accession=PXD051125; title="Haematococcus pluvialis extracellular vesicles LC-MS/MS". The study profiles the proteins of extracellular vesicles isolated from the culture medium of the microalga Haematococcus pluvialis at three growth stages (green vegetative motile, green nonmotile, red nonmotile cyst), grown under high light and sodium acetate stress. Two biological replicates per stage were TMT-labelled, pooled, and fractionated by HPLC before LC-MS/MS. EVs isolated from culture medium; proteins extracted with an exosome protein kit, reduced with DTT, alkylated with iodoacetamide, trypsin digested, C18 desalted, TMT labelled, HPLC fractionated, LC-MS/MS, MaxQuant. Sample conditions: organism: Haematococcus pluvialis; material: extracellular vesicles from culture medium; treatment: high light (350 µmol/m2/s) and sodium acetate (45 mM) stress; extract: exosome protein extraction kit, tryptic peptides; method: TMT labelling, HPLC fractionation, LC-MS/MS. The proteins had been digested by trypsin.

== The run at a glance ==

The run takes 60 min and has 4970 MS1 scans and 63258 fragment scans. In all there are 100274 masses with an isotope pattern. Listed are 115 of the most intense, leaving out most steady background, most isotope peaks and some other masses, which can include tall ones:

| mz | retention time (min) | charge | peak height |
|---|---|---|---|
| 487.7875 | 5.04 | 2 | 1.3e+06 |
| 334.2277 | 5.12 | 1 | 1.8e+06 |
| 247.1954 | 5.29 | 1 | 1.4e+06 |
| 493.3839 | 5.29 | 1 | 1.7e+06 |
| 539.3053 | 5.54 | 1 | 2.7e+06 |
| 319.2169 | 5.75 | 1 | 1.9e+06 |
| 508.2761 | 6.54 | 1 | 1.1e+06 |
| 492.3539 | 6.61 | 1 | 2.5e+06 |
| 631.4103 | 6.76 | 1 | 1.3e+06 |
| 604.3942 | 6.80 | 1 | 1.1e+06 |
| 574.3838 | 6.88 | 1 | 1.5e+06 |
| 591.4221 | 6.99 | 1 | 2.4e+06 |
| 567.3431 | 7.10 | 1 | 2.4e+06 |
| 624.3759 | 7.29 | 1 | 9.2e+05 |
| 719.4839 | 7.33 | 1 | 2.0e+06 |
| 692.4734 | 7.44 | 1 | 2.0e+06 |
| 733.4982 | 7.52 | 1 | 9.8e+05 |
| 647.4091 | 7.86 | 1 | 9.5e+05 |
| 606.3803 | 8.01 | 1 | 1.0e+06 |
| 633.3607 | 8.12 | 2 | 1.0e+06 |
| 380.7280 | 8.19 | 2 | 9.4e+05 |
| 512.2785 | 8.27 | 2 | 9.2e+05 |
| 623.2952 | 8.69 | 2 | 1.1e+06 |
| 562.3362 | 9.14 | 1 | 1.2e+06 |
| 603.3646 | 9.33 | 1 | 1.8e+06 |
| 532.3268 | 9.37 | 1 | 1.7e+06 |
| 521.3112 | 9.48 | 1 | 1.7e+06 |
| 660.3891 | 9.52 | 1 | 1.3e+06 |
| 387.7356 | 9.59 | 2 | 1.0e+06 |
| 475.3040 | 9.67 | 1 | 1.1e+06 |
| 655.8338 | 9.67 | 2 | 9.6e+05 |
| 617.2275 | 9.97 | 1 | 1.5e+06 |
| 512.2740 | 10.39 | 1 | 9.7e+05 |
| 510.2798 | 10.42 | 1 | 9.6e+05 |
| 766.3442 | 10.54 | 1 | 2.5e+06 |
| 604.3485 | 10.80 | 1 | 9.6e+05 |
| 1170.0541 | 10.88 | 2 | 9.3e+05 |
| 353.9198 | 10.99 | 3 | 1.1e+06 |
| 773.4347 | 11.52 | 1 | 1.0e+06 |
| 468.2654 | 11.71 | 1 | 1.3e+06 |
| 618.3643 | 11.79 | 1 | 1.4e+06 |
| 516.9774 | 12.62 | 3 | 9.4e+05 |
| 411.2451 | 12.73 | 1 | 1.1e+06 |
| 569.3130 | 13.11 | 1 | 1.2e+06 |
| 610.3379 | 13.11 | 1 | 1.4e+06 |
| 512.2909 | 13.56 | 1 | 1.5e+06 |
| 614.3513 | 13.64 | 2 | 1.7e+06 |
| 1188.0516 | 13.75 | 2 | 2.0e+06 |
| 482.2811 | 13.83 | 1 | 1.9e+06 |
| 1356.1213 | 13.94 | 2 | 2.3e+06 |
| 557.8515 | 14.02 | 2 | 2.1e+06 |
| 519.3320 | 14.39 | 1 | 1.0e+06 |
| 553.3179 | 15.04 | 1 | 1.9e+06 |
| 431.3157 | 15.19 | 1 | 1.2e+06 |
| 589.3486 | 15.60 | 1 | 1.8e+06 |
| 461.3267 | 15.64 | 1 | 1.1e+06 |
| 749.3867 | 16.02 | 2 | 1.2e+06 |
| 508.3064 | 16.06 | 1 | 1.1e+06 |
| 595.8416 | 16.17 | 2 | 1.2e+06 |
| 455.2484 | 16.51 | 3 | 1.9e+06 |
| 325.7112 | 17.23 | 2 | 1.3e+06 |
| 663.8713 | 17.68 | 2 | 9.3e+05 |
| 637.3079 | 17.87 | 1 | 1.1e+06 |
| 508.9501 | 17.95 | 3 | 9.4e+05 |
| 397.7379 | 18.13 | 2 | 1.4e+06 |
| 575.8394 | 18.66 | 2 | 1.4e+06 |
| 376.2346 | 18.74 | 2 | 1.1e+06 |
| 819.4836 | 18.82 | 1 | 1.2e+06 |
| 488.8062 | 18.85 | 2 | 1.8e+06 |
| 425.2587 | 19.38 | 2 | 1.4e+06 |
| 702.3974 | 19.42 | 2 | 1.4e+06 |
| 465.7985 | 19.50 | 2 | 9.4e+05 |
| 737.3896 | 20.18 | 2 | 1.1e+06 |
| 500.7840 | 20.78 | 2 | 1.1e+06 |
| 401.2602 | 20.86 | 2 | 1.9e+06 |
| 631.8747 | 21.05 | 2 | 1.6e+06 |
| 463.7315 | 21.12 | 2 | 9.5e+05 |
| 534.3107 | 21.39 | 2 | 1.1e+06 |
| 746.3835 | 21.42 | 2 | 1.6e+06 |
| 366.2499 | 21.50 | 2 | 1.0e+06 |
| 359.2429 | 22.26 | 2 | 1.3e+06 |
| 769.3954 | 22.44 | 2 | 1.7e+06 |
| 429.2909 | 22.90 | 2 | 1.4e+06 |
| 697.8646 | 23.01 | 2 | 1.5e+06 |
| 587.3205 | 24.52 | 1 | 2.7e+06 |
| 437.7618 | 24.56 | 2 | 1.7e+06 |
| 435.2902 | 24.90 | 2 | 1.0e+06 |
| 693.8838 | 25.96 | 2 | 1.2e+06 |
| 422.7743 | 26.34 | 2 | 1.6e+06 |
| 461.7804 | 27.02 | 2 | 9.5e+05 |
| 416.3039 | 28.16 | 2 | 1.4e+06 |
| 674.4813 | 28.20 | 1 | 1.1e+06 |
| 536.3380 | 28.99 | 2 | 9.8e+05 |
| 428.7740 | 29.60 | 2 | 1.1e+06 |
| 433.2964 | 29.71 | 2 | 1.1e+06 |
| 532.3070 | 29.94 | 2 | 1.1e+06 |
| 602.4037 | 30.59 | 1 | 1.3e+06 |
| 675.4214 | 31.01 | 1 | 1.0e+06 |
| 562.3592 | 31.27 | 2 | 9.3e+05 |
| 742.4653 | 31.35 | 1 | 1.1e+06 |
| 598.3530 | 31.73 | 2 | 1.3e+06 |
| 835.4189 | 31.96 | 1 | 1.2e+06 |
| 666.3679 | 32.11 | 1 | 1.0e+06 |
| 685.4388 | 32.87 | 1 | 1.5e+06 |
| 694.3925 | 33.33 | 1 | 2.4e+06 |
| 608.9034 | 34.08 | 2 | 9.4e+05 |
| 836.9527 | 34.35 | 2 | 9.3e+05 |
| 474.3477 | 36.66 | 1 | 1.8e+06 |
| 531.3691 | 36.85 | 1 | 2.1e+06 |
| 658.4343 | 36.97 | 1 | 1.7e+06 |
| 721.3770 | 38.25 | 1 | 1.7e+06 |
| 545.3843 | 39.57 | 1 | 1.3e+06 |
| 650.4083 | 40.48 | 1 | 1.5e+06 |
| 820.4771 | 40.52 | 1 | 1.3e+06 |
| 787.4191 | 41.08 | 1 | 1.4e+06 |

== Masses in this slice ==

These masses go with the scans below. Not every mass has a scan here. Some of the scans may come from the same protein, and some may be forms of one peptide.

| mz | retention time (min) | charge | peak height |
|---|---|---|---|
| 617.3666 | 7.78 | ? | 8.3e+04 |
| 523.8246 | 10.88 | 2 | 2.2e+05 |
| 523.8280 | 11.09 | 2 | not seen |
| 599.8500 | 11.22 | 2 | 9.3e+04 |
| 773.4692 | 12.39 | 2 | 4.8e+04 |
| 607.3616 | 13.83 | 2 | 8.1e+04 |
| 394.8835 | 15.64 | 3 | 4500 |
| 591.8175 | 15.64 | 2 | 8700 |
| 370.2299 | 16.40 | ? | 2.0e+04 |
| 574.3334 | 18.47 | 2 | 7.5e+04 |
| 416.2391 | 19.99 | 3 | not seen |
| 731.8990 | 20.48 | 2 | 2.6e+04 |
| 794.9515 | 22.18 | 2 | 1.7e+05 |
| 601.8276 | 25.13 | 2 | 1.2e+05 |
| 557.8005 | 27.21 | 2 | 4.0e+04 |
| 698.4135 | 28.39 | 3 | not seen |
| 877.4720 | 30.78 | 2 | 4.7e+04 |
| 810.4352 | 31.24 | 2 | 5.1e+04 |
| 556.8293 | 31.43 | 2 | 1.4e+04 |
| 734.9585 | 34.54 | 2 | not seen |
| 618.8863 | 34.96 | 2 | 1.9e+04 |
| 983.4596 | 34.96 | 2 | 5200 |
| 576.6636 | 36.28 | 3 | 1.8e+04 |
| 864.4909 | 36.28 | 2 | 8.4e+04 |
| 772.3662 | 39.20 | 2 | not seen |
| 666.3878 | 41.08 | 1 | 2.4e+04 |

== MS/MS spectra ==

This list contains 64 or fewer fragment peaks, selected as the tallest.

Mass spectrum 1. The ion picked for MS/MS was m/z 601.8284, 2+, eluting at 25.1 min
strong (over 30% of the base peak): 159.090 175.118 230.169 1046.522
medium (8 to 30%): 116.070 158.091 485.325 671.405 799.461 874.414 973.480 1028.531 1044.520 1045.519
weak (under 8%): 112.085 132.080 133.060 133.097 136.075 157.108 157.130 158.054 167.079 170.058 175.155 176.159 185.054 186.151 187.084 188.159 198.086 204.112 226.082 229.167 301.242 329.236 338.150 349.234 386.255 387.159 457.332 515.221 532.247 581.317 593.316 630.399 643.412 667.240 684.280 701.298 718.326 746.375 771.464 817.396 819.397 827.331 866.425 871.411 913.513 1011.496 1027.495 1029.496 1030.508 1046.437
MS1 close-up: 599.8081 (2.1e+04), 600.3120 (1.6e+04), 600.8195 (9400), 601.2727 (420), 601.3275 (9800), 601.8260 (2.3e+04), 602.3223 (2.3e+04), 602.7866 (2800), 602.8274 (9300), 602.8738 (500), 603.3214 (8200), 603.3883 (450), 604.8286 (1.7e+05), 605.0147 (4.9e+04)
Peak assignments:
| m/z | ion |
|---|---|
| 175.118 | y1 |
| 532.247 | y4 |
| 718.326 | y5 |
| 817.396 | y6 |
| 874.414 | y7 |
| 329.236 | b1 |
| 386.255 | b2 |
| 485.325 | b3 |
| 671.405 | b4 |
| 799.461 | b5 |
| 913.513 | b6 |
| 1028.531 | b7 |
| 157.108 | y1-18 |
| 158.091 | y1-17 |
| 387.159 | y3-17 |
| 515.221 | y4-17 |
| 701.298 | y5-17 |
| 1011.496 | b7-17 |
| 301.242 | a1 |
| 457.332 | a3 |
| 643.412 | a4 |
| 771.464 | a5 |
| 593.316 | precursor-17^2 |
| 112.085 | imm. R-17 |
| 159.090 | imm. W |
| 230.169 | intact tag |
Top hit: (tmt)-VGVWQNDR (very strong, 99%)

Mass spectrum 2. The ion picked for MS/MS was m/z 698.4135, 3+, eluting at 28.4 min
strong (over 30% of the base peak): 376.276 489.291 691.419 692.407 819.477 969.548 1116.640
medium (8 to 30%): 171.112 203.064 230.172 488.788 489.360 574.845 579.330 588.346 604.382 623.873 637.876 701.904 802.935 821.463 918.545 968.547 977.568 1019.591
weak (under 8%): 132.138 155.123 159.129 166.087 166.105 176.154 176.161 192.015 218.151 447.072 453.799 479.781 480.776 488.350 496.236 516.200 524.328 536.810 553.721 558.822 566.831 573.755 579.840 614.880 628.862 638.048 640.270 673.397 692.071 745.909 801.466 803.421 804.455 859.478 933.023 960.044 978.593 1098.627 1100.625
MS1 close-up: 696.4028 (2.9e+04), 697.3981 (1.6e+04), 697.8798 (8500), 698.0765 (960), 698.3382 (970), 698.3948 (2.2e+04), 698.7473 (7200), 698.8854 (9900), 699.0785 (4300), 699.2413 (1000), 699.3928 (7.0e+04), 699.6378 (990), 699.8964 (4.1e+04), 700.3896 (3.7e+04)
Peak assignments:
| m/z | ion |
|---|---|
| 376.276 | y1 |
| 489.360 | y2 |
| 604.382 | y3 |
| 691.419 | y4 |
| 819.477 | y5 |
| 918.545 | y6 |
| 1019.591 | y7 |
| 1116.640 | y8 |
| 558.822 | y8^2 |
| 977.568 | b4 |
| 489.291 | b4^2 |
| 588.346 | b6^2 |
| 637.876 | b7^2 |
| 701.904 | b8^2 |
| 802.935 | b10^2 |
| 859.478 | b11^2 |
| 673.397 | y4-18 |
| 801.466 | y5-18 |
| 1098.627 | y8-18 |
| 480.776 | b4-17^2 |
| 579.330 | b6-18^2 |
| 579.840 | b6-17^2 |
| 628.862 | b7-18^2 |
| 692.407 | precursor-18^3 |
| 203.064 | SD internal |
| 230.172 | intact tag |
Top hit: (tmt)-K(tmt)FQDPTVQSDIK(tmt) (very strong, 99%)

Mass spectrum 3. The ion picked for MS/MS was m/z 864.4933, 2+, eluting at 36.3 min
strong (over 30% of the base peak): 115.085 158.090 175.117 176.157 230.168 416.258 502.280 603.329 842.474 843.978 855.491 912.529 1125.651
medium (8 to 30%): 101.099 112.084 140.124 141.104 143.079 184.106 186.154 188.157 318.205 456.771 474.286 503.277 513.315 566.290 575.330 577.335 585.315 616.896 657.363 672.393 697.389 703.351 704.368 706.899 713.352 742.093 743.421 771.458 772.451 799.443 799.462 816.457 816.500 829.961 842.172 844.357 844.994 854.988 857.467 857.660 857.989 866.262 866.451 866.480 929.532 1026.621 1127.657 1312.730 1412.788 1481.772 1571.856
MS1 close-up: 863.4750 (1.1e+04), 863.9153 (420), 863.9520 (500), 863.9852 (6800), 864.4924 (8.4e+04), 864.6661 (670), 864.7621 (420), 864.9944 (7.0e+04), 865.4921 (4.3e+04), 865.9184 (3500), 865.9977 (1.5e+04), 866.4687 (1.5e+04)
Peak assignments:
| m/z | ion |
|---|---|
| 175.117 | y1 |
| 416.258 | y4 |
| 816.457 | y8 |
| 929.532 | y9 |
| 1125.651 | y11 |
| 502.280 | b3 |
| 603.329 | b4 |
| 799.443 | b6 |
| 912.529 | b7 |
| 1312.730 | b11 |
| 158.090 | y1-17 |
| 697.389 | y14-18^2 |
| 585.315 | b4-18 |
| 474.286 | a3 |
| 575.330 | a4 |
| 855.491 | precursor-18^2 |
| 115.085 | AA-28 internal |
| 143.079 | AA internal |
| 230.168 | intact tag |
Top hit: (tmt)-SGQTPVLIATDVAAR (strong, 90%)

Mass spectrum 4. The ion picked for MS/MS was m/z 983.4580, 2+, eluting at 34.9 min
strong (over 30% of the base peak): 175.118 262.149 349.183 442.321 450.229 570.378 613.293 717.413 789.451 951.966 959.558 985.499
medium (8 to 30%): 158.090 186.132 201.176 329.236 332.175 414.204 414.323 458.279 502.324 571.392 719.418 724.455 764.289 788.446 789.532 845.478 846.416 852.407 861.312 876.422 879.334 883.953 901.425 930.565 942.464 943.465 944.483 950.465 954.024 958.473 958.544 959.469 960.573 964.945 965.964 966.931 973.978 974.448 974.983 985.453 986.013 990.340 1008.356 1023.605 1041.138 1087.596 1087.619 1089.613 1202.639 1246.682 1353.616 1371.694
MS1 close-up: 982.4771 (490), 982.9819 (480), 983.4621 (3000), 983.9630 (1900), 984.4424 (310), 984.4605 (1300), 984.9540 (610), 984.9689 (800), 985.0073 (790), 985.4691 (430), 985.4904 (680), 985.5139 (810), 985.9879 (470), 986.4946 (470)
Peak assignments:
| m/z | ion |
|---|---|
| 175.118 | y1 |
| 262.149 | y2 |
| 349.183 | y3 |
| 450.229 | y4 |
| 613.293 | y5 |
| 764.289 | y6 |
| 1008.356 | y8 |
| 329.236 | b1 |
| 442.321 | b2 |
| 570.378 | b3 |
| 717.413 | b4 |
| 788.446 | b5 |
| 845.478 | b6 |
| 958.544 | b7 |
| 1087.596 | b8 |
| 1202.639 | b9 |
| 1353.616 | b10 |
| 158.090 | y1-17 |
| 861.312 | y7-18 |
| 990.340 | y8-18 |
| 724.455 | b5-64 |
| 1023.605 | b8-64 |
| 414.323 | a2 |
| 930.565 | a7 |
| 974.448 | precursor-18^2 |
Top hit: (tmt)-VLQM(ox)AGIEDC(triox)YTSSR (strong, 90%)

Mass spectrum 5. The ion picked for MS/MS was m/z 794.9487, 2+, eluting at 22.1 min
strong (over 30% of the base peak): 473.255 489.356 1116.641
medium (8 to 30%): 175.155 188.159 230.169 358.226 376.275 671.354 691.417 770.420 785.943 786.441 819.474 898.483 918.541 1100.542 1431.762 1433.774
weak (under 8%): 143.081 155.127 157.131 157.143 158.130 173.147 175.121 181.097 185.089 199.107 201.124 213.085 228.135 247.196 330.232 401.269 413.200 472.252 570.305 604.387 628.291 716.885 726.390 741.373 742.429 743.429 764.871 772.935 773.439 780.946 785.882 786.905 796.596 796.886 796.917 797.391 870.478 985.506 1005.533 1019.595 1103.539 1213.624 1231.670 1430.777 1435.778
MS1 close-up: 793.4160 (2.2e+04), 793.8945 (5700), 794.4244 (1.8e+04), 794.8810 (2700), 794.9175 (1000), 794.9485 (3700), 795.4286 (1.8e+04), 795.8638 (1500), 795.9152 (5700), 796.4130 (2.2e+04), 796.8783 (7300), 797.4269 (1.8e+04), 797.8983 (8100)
Compared with scan 2, this peptide measures about 504.34 Da lighter. The peaks in common include scan 2's y1, y2, y3, y4, y5, y6, y7 and y8.
Peak assignments:
| m/z | ion |
|---|---|
| 376.275 | y1 |
| 489.356 | y2 |
| 604.387 | y3 |
| 691.417 | y4 |
| 819.474 | y5 |
| 918.541 | y6 |
| 1019.595 | y7 |
| 1116.641 | y8 |
| 1231.670 | y9 |
| 358.226 | b1 |
| 473.255 | b2 |
| 570.305 | b3 |
| 671.354 | b4 |
| 770.420 | b5 |
| 898.483 | b6 |
| 985.506 | b7 |
| 1100.542 | b8 |
| 1213.624 | b9 |
| 330.232 | a1 |
| 742.429 | a5 |
| 785.943 | precursor-18^2 |
| 786.441 | precursor-17^2 |
| 181.097 | PT-18 internal |
| 185.089 | DP-28 internal |
| 199.107 | PT internal |
| 201.124 | TV internal |
| 213.085 | DP internal |
| 228.135 | VQ internal |
| 413.200 | DPTV internal |
| 628.291 | PTVQSD internal |
| 230.169 | intact tag |
Top hit: (tmt)-QDPTVQSDIK(tmt) (very strong, 99%)

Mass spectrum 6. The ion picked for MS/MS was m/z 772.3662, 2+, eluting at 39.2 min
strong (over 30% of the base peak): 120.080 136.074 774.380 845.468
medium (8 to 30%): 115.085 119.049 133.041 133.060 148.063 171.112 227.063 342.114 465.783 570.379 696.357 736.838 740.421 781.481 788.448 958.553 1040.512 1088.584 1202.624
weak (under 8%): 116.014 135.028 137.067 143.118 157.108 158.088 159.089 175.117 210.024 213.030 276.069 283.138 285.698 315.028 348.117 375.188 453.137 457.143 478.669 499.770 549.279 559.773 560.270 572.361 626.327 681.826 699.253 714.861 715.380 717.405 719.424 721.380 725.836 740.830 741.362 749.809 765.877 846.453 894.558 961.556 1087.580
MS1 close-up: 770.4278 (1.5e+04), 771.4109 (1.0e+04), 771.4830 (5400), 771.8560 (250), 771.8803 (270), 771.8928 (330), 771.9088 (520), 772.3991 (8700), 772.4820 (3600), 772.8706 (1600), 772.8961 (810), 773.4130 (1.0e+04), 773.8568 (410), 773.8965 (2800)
Against scan 4, this peptide measures about 422.18 Da lighter. Recurring here: that scan's b3, b4, b5, b6, b7, b8 and b9. Shifted by that mass: that scan's y6 to 342.114 (y2 here).
Peak assignments:
| m/z | ion |
|---|---|
| 342.114 | y2 |
| 457.143 | y3 |
| 699.253 | y5 |
| 570.379 | b3 |
| 717.405 | b4 |
| 788.448 | b5 |
| 845.468 | b6 |
| 958.553 | b7 |
| 1087.580 | b8 |
| 1202.624 | b9 |
| 894.558 | b7-64 |
| 133.041 | imm. C(cam) |
| 136.074 | imm. Y |
Top hit: (tmt)-VLQM(ox)AGIEDC(cam)Y (very strong, 99%)

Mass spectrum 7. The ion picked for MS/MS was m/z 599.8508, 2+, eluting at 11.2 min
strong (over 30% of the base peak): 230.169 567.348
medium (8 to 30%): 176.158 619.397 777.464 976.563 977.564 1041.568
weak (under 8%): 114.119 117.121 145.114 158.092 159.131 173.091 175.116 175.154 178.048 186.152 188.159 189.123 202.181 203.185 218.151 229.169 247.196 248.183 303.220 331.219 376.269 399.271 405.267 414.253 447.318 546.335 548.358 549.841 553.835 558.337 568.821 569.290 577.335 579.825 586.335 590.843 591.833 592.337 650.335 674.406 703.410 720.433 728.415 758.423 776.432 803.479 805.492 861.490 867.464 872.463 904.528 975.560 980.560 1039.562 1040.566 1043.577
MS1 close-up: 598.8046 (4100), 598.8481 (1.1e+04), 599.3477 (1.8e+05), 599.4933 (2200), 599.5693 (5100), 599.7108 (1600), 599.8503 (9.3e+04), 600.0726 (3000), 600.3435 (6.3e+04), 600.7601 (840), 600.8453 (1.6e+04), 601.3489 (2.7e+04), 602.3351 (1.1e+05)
Peak assignments:
| m/z | ion |
|---|---|
| 376.269 | y1 |
| 447.318 | y2 |
| 548.358 | y3 |
| 619.397 | y4 |
| 720.433 | y5 |
| 867.464 | y6 |
| 331.219 | b1 |
| 650.335 | b4 |
| 703.410 | y5-17 |
| 803.479 | y6-64 |
| 414.253 | b2-64 |
| 586.335 | b4-64 |
| 758.423 | b6-64 |
| 303.220 | a1 |
| 567.348 | precursor-64^2 |
| 590.843 | precursor-17^2 |
| 230.169 | intact tag |
Top hit: (tmt)-TM(ox)TATAK(tmt) isolated at M+1 (strong, 90%)

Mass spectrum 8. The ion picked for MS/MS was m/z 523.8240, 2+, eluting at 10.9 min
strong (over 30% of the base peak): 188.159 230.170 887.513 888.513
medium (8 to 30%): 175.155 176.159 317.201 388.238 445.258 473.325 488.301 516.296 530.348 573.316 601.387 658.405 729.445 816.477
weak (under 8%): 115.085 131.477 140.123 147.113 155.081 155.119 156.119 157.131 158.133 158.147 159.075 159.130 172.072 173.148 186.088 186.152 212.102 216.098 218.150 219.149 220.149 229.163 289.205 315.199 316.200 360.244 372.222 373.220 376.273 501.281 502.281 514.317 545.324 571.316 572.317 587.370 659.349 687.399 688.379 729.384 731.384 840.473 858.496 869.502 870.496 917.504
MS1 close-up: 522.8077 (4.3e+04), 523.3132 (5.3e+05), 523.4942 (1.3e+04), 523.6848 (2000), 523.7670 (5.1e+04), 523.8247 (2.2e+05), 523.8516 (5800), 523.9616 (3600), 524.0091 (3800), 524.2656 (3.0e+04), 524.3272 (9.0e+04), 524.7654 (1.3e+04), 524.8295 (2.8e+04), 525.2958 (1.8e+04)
Peak assignments:
| m/z | ion |
|---|---|
| 376.273 | y1 |
| 473.325 | y2 |
| 530.348 | y3 |
| 601.387 | y4 |
| 658.405 | y5 |
| 729.445 | y6 |
| 317.201 | b1 |
| 388.238 | b2 |
| 445.258 | b3 |
| 516.296 | b4 |
| 573.316 | b5 |
| 289.205 | a1 |
| 360.244 | a2 |
| 488.301 | a4 |
| 545.324 | a5 |
| 514.317 | precursor-18^2 |
| 186.088 | GAG internal |
| 230.170 | intact tag |
Top hit: (tmt)-SAGAGPK(tmt) isolated at M+1 (very strong, 99%)

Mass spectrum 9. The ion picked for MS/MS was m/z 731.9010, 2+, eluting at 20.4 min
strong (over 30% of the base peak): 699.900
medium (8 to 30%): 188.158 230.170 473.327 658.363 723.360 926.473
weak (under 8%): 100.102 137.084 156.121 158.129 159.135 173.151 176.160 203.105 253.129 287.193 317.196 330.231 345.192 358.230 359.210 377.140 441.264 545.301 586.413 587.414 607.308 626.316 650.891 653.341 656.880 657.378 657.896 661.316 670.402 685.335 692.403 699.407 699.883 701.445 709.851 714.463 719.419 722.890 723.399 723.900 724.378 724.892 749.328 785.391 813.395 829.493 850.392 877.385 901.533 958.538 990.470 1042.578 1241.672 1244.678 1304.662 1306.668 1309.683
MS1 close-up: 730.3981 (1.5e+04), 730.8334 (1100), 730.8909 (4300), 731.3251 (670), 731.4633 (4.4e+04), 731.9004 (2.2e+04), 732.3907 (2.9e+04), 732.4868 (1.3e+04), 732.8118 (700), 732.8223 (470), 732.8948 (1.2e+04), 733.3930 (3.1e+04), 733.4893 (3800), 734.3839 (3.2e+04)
Peak assignments:
| m/z | ion |
|---|---|
| 473.327 | y2 |
| 586.413 | y3 |
| 714.463 | y5 |
| 829.493 | y6 |
| 958.538 | y7 |
| 358.230 | b1 |
| 749.328 | b4 |
| 877.385 | b6 |
| 990.470 | b7 |
| 441.264 | b2-64 |
| 685.335 | b4-64 |
| 926.473 | b7-64 |
| 330.231 | a1 |
| 699.900 | precursor-64^2 |
| 722.890 | precursor-18^2 |
| 230.170 | intact tag |
Top hit: (tmt)-QM(ox)EDGALPK(tmt) (strong, 85%); anything else (very weak, 15%)

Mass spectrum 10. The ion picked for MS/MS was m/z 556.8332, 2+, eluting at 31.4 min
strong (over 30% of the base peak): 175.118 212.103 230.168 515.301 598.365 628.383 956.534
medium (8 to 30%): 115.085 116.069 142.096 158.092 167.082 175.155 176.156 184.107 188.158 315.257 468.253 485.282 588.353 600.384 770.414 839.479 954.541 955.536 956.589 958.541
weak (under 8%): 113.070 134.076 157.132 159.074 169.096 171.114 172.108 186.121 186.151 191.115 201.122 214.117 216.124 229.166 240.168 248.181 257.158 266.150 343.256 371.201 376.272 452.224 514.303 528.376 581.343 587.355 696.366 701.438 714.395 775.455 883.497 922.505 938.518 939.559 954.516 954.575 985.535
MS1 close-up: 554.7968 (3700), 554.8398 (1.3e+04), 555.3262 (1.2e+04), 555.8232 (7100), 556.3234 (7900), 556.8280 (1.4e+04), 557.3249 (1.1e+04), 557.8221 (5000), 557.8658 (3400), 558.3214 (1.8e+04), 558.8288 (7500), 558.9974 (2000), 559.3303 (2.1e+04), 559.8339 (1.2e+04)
Peak assignments:
| m/z | ion |
|---|---|
| 175.118 | y1 |
| 485.282 | y4 |
| 598.365 | y5 |
| 770.414 | y7 |
| 343.256 | b1 |
| 515.301 | b3 |
| 628.383 | b4 |
| 839.479 | b6 |
| 158.092 | y1-17 |
| 257.158 | y2-17 |
| 371.201 | y3-17 |
| 468.253 | y4-17 |
| 581.343 | y5-17 |
| 696.366 | y6-17 |
| 315.257 | a1 |
| 184.107 | PN-28 internal |
| 212.103 | PN internal |
| 214.117 | NV internal |
| 230.168 | intact tag |
Top hit: (tmt)-LGDIPNVR (moderate, 80%); anything else (very weak, 20%)

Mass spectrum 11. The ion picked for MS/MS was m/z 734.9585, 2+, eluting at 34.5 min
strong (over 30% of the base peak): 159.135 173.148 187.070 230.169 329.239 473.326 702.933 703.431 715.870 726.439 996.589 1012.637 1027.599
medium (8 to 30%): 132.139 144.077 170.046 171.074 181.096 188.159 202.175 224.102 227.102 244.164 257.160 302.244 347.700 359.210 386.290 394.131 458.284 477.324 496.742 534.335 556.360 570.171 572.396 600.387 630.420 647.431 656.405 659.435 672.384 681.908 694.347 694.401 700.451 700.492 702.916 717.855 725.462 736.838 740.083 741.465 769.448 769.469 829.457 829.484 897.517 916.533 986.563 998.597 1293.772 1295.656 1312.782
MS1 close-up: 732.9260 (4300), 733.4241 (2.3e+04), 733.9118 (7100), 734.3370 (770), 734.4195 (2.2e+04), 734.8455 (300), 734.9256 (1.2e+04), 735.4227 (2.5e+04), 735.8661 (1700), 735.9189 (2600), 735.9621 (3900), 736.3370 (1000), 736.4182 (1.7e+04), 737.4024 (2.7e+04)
Peak assignments:
| m/z | ion |
|---|---|
| 473.326 | y2 |
| 572.396 | y3 |
| 700.451 | y5 |
| 829.484 | y6 |
| 1027.599 | y8 |
| 329.239 | b1 |
| 769.469 | b5 |
| 897.517 | b7 |
| 996.589 | b8 |
| 741.465 | a5 |
| 726.439 | precursor-17^2 |
| 230.169 | intact tag |
Top hit: (tmt)-VLPTEAGVPK(tmt) (very strong, 99%)

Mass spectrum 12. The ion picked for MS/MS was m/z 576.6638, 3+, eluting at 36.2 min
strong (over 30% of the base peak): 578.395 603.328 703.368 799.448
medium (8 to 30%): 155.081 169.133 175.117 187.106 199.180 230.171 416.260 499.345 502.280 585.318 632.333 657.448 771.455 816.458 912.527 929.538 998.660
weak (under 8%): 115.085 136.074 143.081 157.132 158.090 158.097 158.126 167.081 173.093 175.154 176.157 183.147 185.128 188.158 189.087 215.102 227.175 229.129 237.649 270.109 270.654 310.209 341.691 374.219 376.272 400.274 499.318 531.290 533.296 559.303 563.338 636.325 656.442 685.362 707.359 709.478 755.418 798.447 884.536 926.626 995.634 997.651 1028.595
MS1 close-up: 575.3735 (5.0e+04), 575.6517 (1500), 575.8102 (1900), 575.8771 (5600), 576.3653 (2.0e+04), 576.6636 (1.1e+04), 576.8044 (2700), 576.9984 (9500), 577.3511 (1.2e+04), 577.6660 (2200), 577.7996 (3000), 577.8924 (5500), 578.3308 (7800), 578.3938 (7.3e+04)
The same neutral mass as scan 3, in a different charge state and at about the same time. The peaks in common include that scan's b3, b4, b6, b7, y1, y4, y8 and y9.
Peak assignments:
| m/z | ion |
|---|---|
| 175.117 | y1 |
| 416.260 | y4 |
| 531.290 | y5 |
| 632.333 | y6 |
| 703.368 | y7 |
| 816.458 | y8 |
| 929.538 | y9 |
| 1028.595 | y10 |
| 563.338 | y11^2 |
| 374.219 | b2 |
| 502.280 | b3 |
| 603.328 | b4 |
| 799.448 | b6 |
| 912.527 | b7 |
| 158.090 | y1-17 |
| 229.129 | y2-17 |
| 685.362 | y7-18 |
| 798.447 | y8-18 |
| 585.318 | b4-18 |
| 771.455 | a6 |
| 884.536 | a7 |
| 115.085 | AA-28 internal |
| 143.081 | AA internal |
| 155.081 | AT-18 internal |
| 157.132 | IA-28 internal |
| 173.093 | AT internal |
| 185.128 | IA internal |
| 187.106 | DV-28 internal |
| 199.180 | LI-28 internal |
| 215.102 | DV internal |
| 227.175 | LI internal |
| 310.209 | PVL internal |
| 230.171 | intact tag |
Top hit: (tmt)-SGQTPVLIATDVAAR (very strong, 99%)

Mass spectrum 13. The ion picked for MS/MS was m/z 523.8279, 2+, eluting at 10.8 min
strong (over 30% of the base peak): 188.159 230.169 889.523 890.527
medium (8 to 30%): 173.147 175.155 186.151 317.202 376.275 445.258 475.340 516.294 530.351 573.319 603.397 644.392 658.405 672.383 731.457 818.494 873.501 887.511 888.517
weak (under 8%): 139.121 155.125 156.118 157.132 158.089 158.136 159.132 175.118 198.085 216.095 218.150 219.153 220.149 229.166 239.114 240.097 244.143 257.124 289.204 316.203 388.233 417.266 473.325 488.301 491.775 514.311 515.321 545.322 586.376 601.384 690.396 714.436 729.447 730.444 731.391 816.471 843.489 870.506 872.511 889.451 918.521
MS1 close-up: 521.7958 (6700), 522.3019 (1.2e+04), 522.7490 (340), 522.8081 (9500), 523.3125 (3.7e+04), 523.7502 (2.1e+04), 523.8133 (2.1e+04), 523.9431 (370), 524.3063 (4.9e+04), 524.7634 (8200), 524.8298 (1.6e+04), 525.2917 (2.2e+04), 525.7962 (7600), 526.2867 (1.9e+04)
Peak assignments:
| m/z | ion |
|---|---|
| 376.275 | y1 |
| 473.325 | y2 |
| 530.351 | y3 |
| 601.384 | y4 |
| 658.405 | y5 |
| 729.447 | y6 |
| 317.202 | b1 |
| 388.233 | b2 |
| 445.258 | b3 |
| 516.294 | b4 |
| 573.319 | b5 |
| 289.204 | a1 |
| 417.266 | a3 |
| 488.301 | a4 |
| 545.322 | a5 |
| 514.311 | precursor-18^2 |
| 230.169 | intact tag |
| 730.444 | y6 13C |
Top hit: (tmt)-SAGAGPK(tmt) isolated at M+1 (very strong, 99%)

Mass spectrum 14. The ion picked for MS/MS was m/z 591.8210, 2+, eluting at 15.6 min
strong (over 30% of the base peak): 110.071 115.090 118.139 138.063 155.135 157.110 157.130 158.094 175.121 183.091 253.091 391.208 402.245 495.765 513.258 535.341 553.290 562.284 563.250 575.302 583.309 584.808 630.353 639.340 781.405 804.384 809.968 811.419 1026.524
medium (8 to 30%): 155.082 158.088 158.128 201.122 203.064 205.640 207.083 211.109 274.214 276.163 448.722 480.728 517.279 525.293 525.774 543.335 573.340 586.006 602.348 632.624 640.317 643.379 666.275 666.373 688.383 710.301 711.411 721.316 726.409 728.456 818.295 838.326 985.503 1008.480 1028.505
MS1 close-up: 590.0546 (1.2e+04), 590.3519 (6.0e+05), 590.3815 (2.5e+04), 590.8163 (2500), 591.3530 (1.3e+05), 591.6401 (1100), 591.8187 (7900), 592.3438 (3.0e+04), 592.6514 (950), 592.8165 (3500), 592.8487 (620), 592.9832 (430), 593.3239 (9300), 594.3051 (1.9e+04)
Peak assignments:
| m/z | ion |
|---|---|
| 175.121 | y1 |
| 402.245 | y3 |
| 517.279 | y4 |
| 630.353 | y5 |
| 553.290 | b3 |
| 666.373 | b4 |
| 781.405 | b5 |
| 391.208 | b5^2 |
| 157.110 | y1-18 |
| 158.094 | y1-17 |
| 495.765 | b7-18^2 |
| 525.293 | a3 |
| 583.309 | precursor-17^2 |
| 110.071 | imm. H |
Top hit: (tmt)-AHDLDNLR (strong, 85%); anything else (very weak, 15%)

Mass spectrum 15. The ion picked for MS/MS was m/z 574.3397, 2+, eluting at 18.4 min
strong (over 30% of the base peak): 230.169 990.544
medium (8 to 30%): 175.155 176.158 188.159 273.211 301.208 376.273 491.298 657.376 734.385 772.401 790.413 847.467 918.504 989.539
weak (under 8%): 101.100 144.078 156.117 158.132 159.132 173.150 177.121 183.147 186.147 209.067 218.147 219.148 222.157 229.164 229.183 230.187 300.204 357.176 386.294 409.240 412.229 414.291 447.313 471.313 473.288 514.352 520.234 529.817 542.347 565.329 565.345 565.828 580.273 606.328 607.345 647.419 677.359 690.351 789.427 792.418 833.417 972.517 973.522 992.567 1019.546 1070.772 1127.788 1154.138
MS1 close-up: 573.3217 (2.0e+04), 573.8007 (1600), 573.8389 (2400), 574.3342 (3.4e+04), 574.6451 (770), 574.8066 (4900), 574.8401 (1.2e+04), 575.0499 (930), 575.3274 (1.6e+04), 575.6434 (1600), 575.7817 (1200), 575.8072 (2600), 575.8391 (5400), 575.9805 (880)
Peak assignments:
| m/z | ion |
|---|---|
| 376.273 | y1 |
| 491.298 | y2 |
| 606.328 | y3 |
| 677.359 | y4 |
| 734.385 | y5 |
| 847.467 | y6 |
| 301.208 | b1 |
| 414.291 | b2 |
| 471.313 | b3 |
| 542.347 | b4 |
| 657.376 | b5 |
| 772.401 | b6 |
| 473.288 | y2-18 |
| 273.211 | a1 |
| 386.294 | a2 |
| 514.352 | a4 |
| 565.329 | precursor-18^2 |
| 565.828 | precursor-17^2 |
| 357.176 | IGAD internal |
| 230.169 | intact tag |
Top hit: (tmt)-AIGADDK(tmt) (very strong, 99%)

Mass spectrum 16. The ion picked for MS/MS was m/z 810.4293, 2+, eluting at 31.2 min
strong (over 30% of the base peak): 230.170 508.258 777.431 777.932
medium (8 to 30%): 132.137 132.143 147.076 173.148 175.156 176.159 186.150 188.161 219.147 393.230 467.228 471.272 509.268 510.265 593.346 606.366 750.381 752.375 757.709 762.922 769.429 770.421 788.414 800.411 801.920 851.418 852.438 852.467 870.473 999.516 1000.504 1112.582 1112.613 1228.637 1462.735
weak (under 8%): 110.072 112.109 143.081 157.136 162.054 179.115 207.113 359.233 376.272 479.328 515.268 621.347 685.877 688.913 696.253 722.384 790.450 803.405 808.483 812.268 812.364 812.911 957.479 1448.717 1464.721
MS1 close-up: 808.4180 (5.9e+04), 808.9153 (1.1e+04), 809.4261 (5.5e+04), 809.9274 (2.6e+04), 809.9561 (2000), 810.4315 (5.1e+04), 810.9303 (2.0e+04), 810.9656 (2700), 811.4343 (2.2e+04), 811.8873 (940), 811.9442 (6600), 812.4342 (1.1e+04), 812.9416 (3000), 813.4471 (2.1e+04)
Peak assignments:
| m/z | ion |
|---|---|
| 376.272 | y1 |
| 606.366 | y3 |
| 769.429 | y4 |
| 870.473 | y5 |
| 999.516 | y6 |
| 1112.613 | y7 |
| 393.230 | b1 |
| 508.258 | b2 |
| 621.347 | b3 |
| 750.381 | b4 |
| 851.418 | b5 |
| 852.467 | y5-18 |
| 593.346 | a3 |
| 722.384 | a4 |
| 801.920 | precursor-17^2 |
| 230.170 | intact tag |
Top hit: (tmt)-YDIETYETK(tmt) (very strong, 99%)

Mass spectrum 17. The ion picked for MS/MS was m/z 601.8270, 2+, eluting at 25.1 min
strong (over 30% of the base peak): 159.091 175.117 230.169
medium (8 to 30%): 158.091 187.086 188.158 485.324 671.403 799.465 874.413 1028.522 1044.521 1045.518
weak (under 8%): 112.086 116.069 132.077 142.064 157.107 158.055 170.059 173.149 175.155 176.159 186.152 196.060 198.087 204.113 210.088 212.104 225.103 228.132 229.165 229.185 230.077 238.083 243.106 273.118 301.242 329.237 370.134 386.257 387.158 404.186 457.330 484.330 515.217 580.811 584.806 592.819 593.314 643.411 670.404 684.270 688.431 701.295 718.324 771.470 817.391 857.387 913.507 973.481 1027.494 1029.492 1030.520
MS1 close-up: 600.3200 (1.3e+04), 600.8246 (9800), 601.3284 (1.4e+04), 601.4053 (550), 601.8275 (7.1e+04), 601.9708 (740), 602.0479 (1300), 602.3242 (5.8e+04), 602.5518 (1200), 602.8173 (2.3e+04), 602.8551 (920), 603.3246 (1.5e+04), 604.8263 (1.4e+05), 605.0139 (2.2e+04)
Same precursor as scan 1 and at about the same time. Recurring here: that scan's b4, b5, b6, b7, y1, y5, y6 and y7.
Peak assignments:
| m/z | ion |
|---|---|
| 175.117 | y1 |
| 404.186 | y3 |
| 718.324 | y5 |
| 817.391 | y6 |
| 874.413 | y7 |
| 329.237 | b1 |
| 386.257 | b2 |
| 485.324 | b3 |
| 671.403 | b4 |
| 799.465 | b5 |
| 913.507 | b6 |
| 1028.522 | b7 |
| 157.107 | y1-18 |
| 158.091 | y1-17 |
| 273.118 | y2-17 |
| 387.158 | y3-17 |
| 515.217 | y4-17 |
| 701.295 | y5-17 |
| 857.387 | y7-17 |
| 301.242 | a1 |
| 457.330 | a3 |
| 643.411 | a4 |
| 771.470 | a5 |
| 592.819 | precursor-18^2 |
| 593.314 | precursor-17^2 |
| 230.077 | ND internal |
| 243.106 | QN internal |
| 112.086 | imm. R-17 |
| 159.091 | imm. W |
| 230.169 | intact tag |
Top hit: (tmt)-VGVWQNDR (very strong, 99%)

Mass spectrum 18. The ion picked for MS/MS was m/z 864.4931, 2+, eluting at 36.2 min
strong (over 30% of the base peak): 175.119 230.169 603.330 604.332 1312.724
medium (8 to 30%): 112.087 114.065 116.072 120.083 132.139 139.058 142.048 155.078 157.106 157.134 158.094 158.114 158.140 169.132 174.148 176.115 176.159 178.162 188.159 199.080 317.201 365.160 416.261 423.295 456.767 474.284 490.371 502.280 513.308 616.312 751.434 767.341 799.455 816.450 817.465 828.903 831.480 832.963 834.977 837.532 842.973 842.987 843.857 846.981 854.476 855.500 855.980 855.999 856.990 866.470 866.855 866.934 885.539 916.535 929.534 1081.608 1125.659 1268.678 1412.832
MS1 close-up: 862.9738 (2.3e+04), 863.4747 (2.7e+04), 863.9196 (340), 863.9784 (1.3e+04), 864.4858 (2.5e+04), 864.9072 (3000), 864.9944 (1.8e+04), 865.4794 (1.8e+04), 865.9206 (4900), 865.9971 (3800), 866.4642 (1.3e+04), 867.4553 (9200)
The same precursor as scan 3 and at about the same time. Recurring here: scan 3's b4, b6, b11, y1, y4, y8, y9 and y11.
Peak assignments:
| m/z | ion |
|---|---|
| 175.119 | y1 |
| 416.261 | y4 |
| 816.450 | y8 |
| 929.534 | y9 |
| 1125.659 | y11 |
| 317.201 | b1 |
| 502.280 | b3 |
| 603.330 | b4 |
| 799.455 | b6 |
| 1312.724 | b11 |
| 157.106 | y1-18 |
| 158.094 | y1-17 |
| 456.767 | y9-17^2 |
| 474.284 | a3 |
| 855.500 | precursor-18^2 |
| 855.980 | precursor-17^2 |
| 423.295 | PVLI internal |
| 112.087 | imm. R-17 |
| 230.169 | intact tag |
| 855.999 | precursor-18^2 13C |
Top hit: (tmt)-SGQTPVLIATDVAAR (very strong, 99%)

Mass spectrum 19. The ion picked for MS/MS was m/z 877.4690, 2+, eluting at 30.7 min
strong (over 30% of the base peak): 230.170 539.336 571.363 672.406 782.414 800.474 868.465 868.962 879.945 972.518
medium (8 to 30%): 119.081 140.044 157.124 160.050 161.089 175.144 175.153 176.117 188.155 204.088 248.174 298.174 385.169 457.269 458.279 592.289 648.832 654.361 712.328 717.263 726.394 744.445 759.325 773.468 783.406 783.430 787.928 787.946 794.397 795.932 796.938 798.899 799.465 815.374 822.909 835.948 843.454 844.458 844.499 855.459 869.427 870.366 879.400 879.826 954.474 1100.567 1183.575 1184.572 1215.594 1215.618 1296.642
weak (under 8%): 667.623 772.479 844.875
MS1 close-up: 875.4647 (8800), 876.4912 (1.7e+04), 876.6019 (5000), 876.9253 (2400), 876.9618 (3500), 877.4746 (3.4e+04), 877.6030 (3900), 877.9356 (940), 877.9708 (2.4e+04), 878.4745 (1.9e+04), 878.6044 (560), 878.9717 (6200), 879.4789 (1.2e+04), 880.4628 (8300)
Peak assignments:
| m/z | ion |
|---|---|
| 539.336 | y2 |
| 654.361 | y3 |
| 782.414 | y5 |
| 954.474 | y7 |
| 1183.575 | y9 |
| 592.289 | y9^2 |
| 1296.642 | y10 |
| 648.832 | y10^2 |
| 458.279 | b2 |
| 571.363 | b3 |
| 672.406 | b4 |
| 800.474 | b5 |
| 972.518 | b7 |
| 1100.567 | b9 |
| 1215.594 | b10 |
| 783.430 | b5-17 |
| 868.465 | precursor-18^2 |
| 868.962 | precursor-17^2 |
| 230.170 | intact tag |
| 1184.572 | y9 13C |
Top hit: (tmt)-DIITQGDGADK(tmt)Y (very strong, 99%)

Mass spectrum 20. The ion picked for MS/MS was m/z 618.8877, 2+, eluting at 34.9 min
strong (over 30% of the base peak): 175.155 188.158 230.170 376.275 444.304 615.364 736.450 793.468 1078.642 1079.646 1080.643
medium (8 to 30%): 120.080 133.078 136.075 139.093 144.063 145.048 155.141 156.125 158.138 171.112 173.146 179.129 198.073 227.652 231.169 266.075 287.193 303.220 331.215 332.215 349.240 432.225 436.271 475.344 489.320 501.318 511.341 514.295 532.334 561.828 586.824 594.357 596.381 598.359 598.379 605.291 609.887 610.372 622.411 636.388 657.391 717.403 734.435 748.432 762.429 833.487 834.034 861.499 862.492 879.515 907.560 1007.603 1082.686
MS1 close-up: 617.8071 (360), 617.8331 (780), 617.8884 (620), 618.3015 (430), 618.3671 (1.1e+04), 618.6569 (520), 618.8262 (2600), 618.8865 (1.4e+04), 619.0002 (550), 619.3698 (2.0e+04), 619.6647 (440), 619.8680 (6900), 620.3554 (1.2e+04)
Peak assignments:
| m/z | ion |
|---|---|
| 376.275 | y1 |
| 475.344 | y2 |
| 622.411 | y3 |
| 736.450 | y4 |
| 793.468 | y5 |
| 331.215 | b1 |
| 444.304 | b2 |
| 501.318 | b3 |
| 615.364 | b4 |
| 762.429 | b5 |
| 861.499 | b6 |
| 303.220 | a1 |
| 734.435 | a5 |
| 609.887 | precursor-18^2 |
| 610.372 | precursor-17^2 |
| 432.225 | LGNF internal |
| 120.080 | imm. F |
| 230.170 | intact tag |
Top hit: (tmt)-TLGNFVK(tmt) (very strong, 98%)

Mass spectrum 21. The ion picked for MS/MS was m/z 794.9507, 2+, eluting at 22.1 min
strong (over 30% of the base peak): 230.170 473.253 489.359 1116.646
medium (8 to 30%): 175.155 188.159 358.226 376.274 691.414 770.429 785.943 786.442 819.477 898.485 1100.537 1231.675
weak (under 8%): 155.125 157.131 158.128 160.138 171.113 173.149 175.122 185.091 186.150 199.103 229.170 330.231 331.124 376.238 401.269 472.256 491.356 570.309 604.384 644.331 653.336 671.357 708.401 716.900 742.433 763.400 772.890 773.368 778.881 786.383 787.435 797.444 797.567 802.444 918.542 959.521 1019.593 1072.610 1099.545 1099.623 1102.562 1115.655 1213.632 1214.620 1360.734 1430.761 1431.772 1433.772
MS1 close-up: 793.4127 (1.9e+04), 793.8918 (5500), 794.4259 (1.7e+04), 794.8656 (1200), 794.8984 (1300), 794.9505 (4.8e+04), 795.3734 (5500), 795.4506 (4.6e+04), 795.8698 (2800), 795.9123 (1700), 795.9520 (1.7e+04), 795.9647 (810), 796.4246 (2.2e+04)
The same precursor as scan 5 and at about the same time. Recurring here: that scan's y2, y3, y4, y5, y6, y7, y8 and y9.
Peak assignments:
| m/z | ion |
|---|---|
| 376.274 | y1 |
| 489.359 | y2 |
| 604.384 | y3 |
| 691.414 | y4 |
| 819.477 | y5 |
| 918.542 | y6 |
| 1019.593 | y7 |
| 1116.646 | y8 |
| 1231.675 | y9 |
| 358.226 | b1 |
| 473.253 | b2 |
| 570.309 | b3 |
| 671.357 | b4 |
| 770.429 | b5 |
| 898.485 | b6 |
| 1100.537 | b8 |
| 1213.632 | b9 |
| 802.444 | y5-17 |
| 1099.623 | y8-17 |
| 653.336 | b4-18 |
| 330.231 | a1 |
| 742.433 | a5 |
| 785.943 | precursor-18^2 |
| 786.442 | precursor-17^2 |
| 331.124 | QSD internal |
| 230.170 | intact tag |
Top hit: (tmt)-QDPTVQSDIK(tmt) (very strong, 99%)

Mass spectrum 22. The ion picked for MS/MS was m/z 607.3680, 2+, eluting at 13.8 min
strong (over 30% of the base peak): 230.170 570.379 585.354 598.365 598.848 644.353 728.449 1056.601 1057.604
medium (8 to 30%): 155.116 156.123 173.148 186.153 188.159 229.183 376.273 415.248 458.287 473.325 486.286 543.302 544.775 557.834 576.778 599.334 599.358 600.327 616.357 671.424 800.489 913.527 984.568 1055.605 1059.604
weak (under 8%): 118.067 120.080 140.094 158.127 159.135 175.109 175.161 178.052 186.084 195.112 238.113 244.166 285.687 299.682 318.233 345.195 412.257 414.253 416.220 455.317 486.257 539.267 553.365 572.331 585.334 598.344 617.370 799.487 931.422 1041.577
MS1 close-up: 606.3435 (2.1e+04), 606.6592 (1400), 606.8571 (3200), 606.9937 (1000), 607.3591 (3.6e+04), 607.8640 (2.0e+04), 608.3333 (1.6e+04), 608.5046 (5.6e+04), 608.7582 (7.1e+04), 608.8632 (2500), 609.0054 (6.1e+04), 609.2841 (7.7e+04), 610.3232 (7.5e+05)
Peak assignments:
| m/z | ion |
|---|---|
| 376.273 | y1 |
| 473.325 | y2 |
| 570.379 | y3 |
| 671.424 | y4 |
| 728.449 | y5 |
| 799.487 | y6 |
| 913.527 | y7 |
| 415.248 | b2 |
| 486.286 | b3 |
| 543.302 | b4 |
| 644.353 | b5 |
| 455.317 | y2-18 |
| 458.287 | a3 |
| 616.357 | a5 |
| 598.365 | precursor-18^2 |
| 598.848 | precursor-17^2 |
| 195.112 | PP internal |
| 230.170 | intact tag |
Top hit: (tmt)-ANAGTPPK(tmt) (very strong, 99%)

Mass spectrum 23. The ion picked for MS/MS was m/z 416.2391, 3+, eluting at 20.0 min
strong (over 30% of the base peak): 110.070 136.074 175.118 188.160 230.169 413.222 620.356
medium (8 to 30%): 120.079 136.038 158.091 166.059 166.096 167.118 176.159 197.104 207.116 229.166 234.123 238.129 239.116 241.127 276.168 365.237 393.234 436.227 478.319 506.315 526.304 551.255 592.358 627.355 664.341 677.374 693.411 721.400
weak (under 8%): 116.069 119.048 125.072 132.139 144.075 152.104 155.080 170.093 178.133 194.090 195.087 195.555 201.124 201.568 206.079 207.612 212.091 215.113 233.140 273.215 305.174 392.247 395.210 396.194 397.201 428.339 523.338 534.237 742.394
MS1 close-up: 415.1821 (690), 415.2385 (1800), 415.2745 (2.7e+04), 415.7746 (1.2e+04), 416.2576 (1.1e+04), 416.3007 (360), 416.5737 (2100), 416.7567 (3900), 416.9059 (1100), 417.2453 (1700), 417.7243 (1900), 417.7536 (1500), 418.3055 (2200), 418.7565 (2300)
Peak assignments:
| m/z | ion |
|---|---|
| 175.118 | y1 |
| 276.168 | y2 |
| 413.222 | y3 |
| 207.116 | y3^2 |
| 526.304 | y4 |
| 627.355 | y5 |
| 393.234 | b1 |
| 506.315 | b2 |
| 620.356 | b3 |
| 721.400 | b4 |
| 158.091 | y1-17 |
| 395.210 | y3-18 |
| 396.194 | y3-17 |
| 305.174 | y5-18^2 |
| 365.237 | a1 |
| 478.319 | a2 |
| 592.358 | a3 |
| 693.411 | a4 |
| 110.070 | imm. H |
| 136.074 | imm. Y |
| 230.169 | intact tag |
Top hit: (tmt)-YLNTLHTR (strong, 95%)

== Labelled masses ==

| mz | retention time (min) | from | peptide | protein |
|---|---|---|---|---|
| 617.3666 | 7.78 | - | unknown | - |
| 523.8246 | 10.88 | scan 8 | (tmt)-SAGAGPK(tmt) isolated at M+1 | Heat shock protein 70 (A0A6A0A1U1) |
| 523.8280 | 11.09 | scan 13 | (tmt)-SAGAGPK(tmt) isolated at M+1 | Heat shock protein 70 (A0A6A0A1U1) |
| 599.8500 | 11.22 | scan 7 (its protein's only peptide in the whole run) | (tmt)-TM(ox)TATAK(tmt) isolated at M+1 | Adenosine kinase (A0A699Z0A6) (rests on one peptide) |
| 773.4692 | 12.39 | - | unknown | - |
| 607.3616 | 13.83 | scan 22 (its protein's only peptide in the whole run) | (tmt)-ANAGTPPK(tmt) | Uncharacterized protein (A0A699ZPG2) (rests on one peptide) |
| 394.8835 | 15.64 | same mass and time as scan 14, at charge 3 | (tmt)-AHDLDNLR | Uncharacterized protein (A0A699YV38) |
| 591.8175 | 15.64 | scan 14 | (tmt)-AHDLDNLR | Uncharacterized protein (A0A699YV38) |
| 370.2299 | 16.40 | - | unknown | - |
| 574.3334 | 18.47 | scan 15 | (tmt)-AIGADDK(tmt) | Heat shock protein 70 (A0A6A0A1U1) |
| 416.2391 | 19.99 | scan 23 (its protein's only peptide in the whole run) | (tmt)-YLNTLHTR | Cytochrome P450 (A0A6A0A2U7) (rests on one peptide) |
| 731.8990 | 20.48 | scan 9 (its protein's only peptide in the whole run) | (tmt)-QM(ox)EDGALPK(tmt) | Uncharacterized protein (A0A6A0AKA5) (rests on one peptide) |
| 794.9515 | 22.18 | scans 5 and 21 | (tmt)-QDPTVQSDIK(tmt) | Heat shock protein 70 (A0A6A0A1U1) |
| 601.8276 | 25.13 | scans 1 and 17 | (tmt)-VGVWQNDR | Heat shock protein 70 (A0A6A0A1U1) |
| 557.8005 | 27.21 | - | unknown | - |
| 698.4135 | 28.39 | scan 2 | (tmt)-K(tmt)FQDPTVQSDIK(tmt) | Heat shock protein 70 (A0A6A0A1U1) |
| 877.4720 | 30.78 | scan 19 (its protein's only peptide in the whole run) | (tmt)-DIITQGDGADK(tmt)Y | Acetolactate synthase (A0A6A0ADJ0) (rests on one peptide) |
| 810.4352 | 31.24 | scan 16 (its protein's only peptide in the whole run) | (tmt)-YDIETYETK(tmt) | DNA-directed RNA polymerase (A0A2K9YRR9) (rests on one peptide) |
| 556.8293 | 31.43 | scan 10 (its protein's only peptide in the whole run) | (tmt)-LGDIPNVR (uncertain) | DEK_C domain-containing protein (A0A699ZH82), if the peptide is right (rests on one peptide) |
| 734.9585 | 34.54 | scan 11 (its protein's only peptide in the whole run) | (tmt)-VLPTEAGVPK(tmt) | orf460 (rests on one peptide) |
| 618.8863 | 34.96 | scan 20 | (tmt)-TLGNFVK(tmt) | Small ribosomal subunit protein uS5 (A0A699YYU2) |
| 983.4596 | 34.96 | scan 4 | (tmt)-VLQM(ox)AGIEDC(triox)YTSSR | Small ribosomal subunit protein uS5 (A0A699YYU2) |
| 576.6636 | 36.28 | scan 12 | (tmt)-SGQTPVLIATDVAAR | RNA helicase (A0A699ZHN5) |
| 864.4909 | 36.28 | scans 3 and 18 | (tmt)-SGQTPVLIATDVAAR | RNA helicase (A0A699ZHN5) |
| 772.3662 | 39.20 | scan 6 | (tmt)-VLQM(ox)AGIEDC(cam)Y | Small ribosomal subunit protein uS5 (A0A699YYU2) |
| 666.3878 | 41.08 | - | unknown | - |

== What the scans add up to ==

- Scans 1, 2, 5, 8, 13, 15, 17 and 21: 5 peptides of Heat shock protein 70 (HaLaN_20650, A0A6A0A1U1, Haematococcus lacustris). These scans cover residues 19-26, 78-89, 567-573 and 639-645 of its 650 residues.
- Scans 4, 6 and 20: 3 peptides of Small ribosomal subunit protein uS5 (HaLaN_10454, A0A699YYU2, Haematococcus lacustris). These scans cover residues 148-162 and 167-173 of its 222 residues.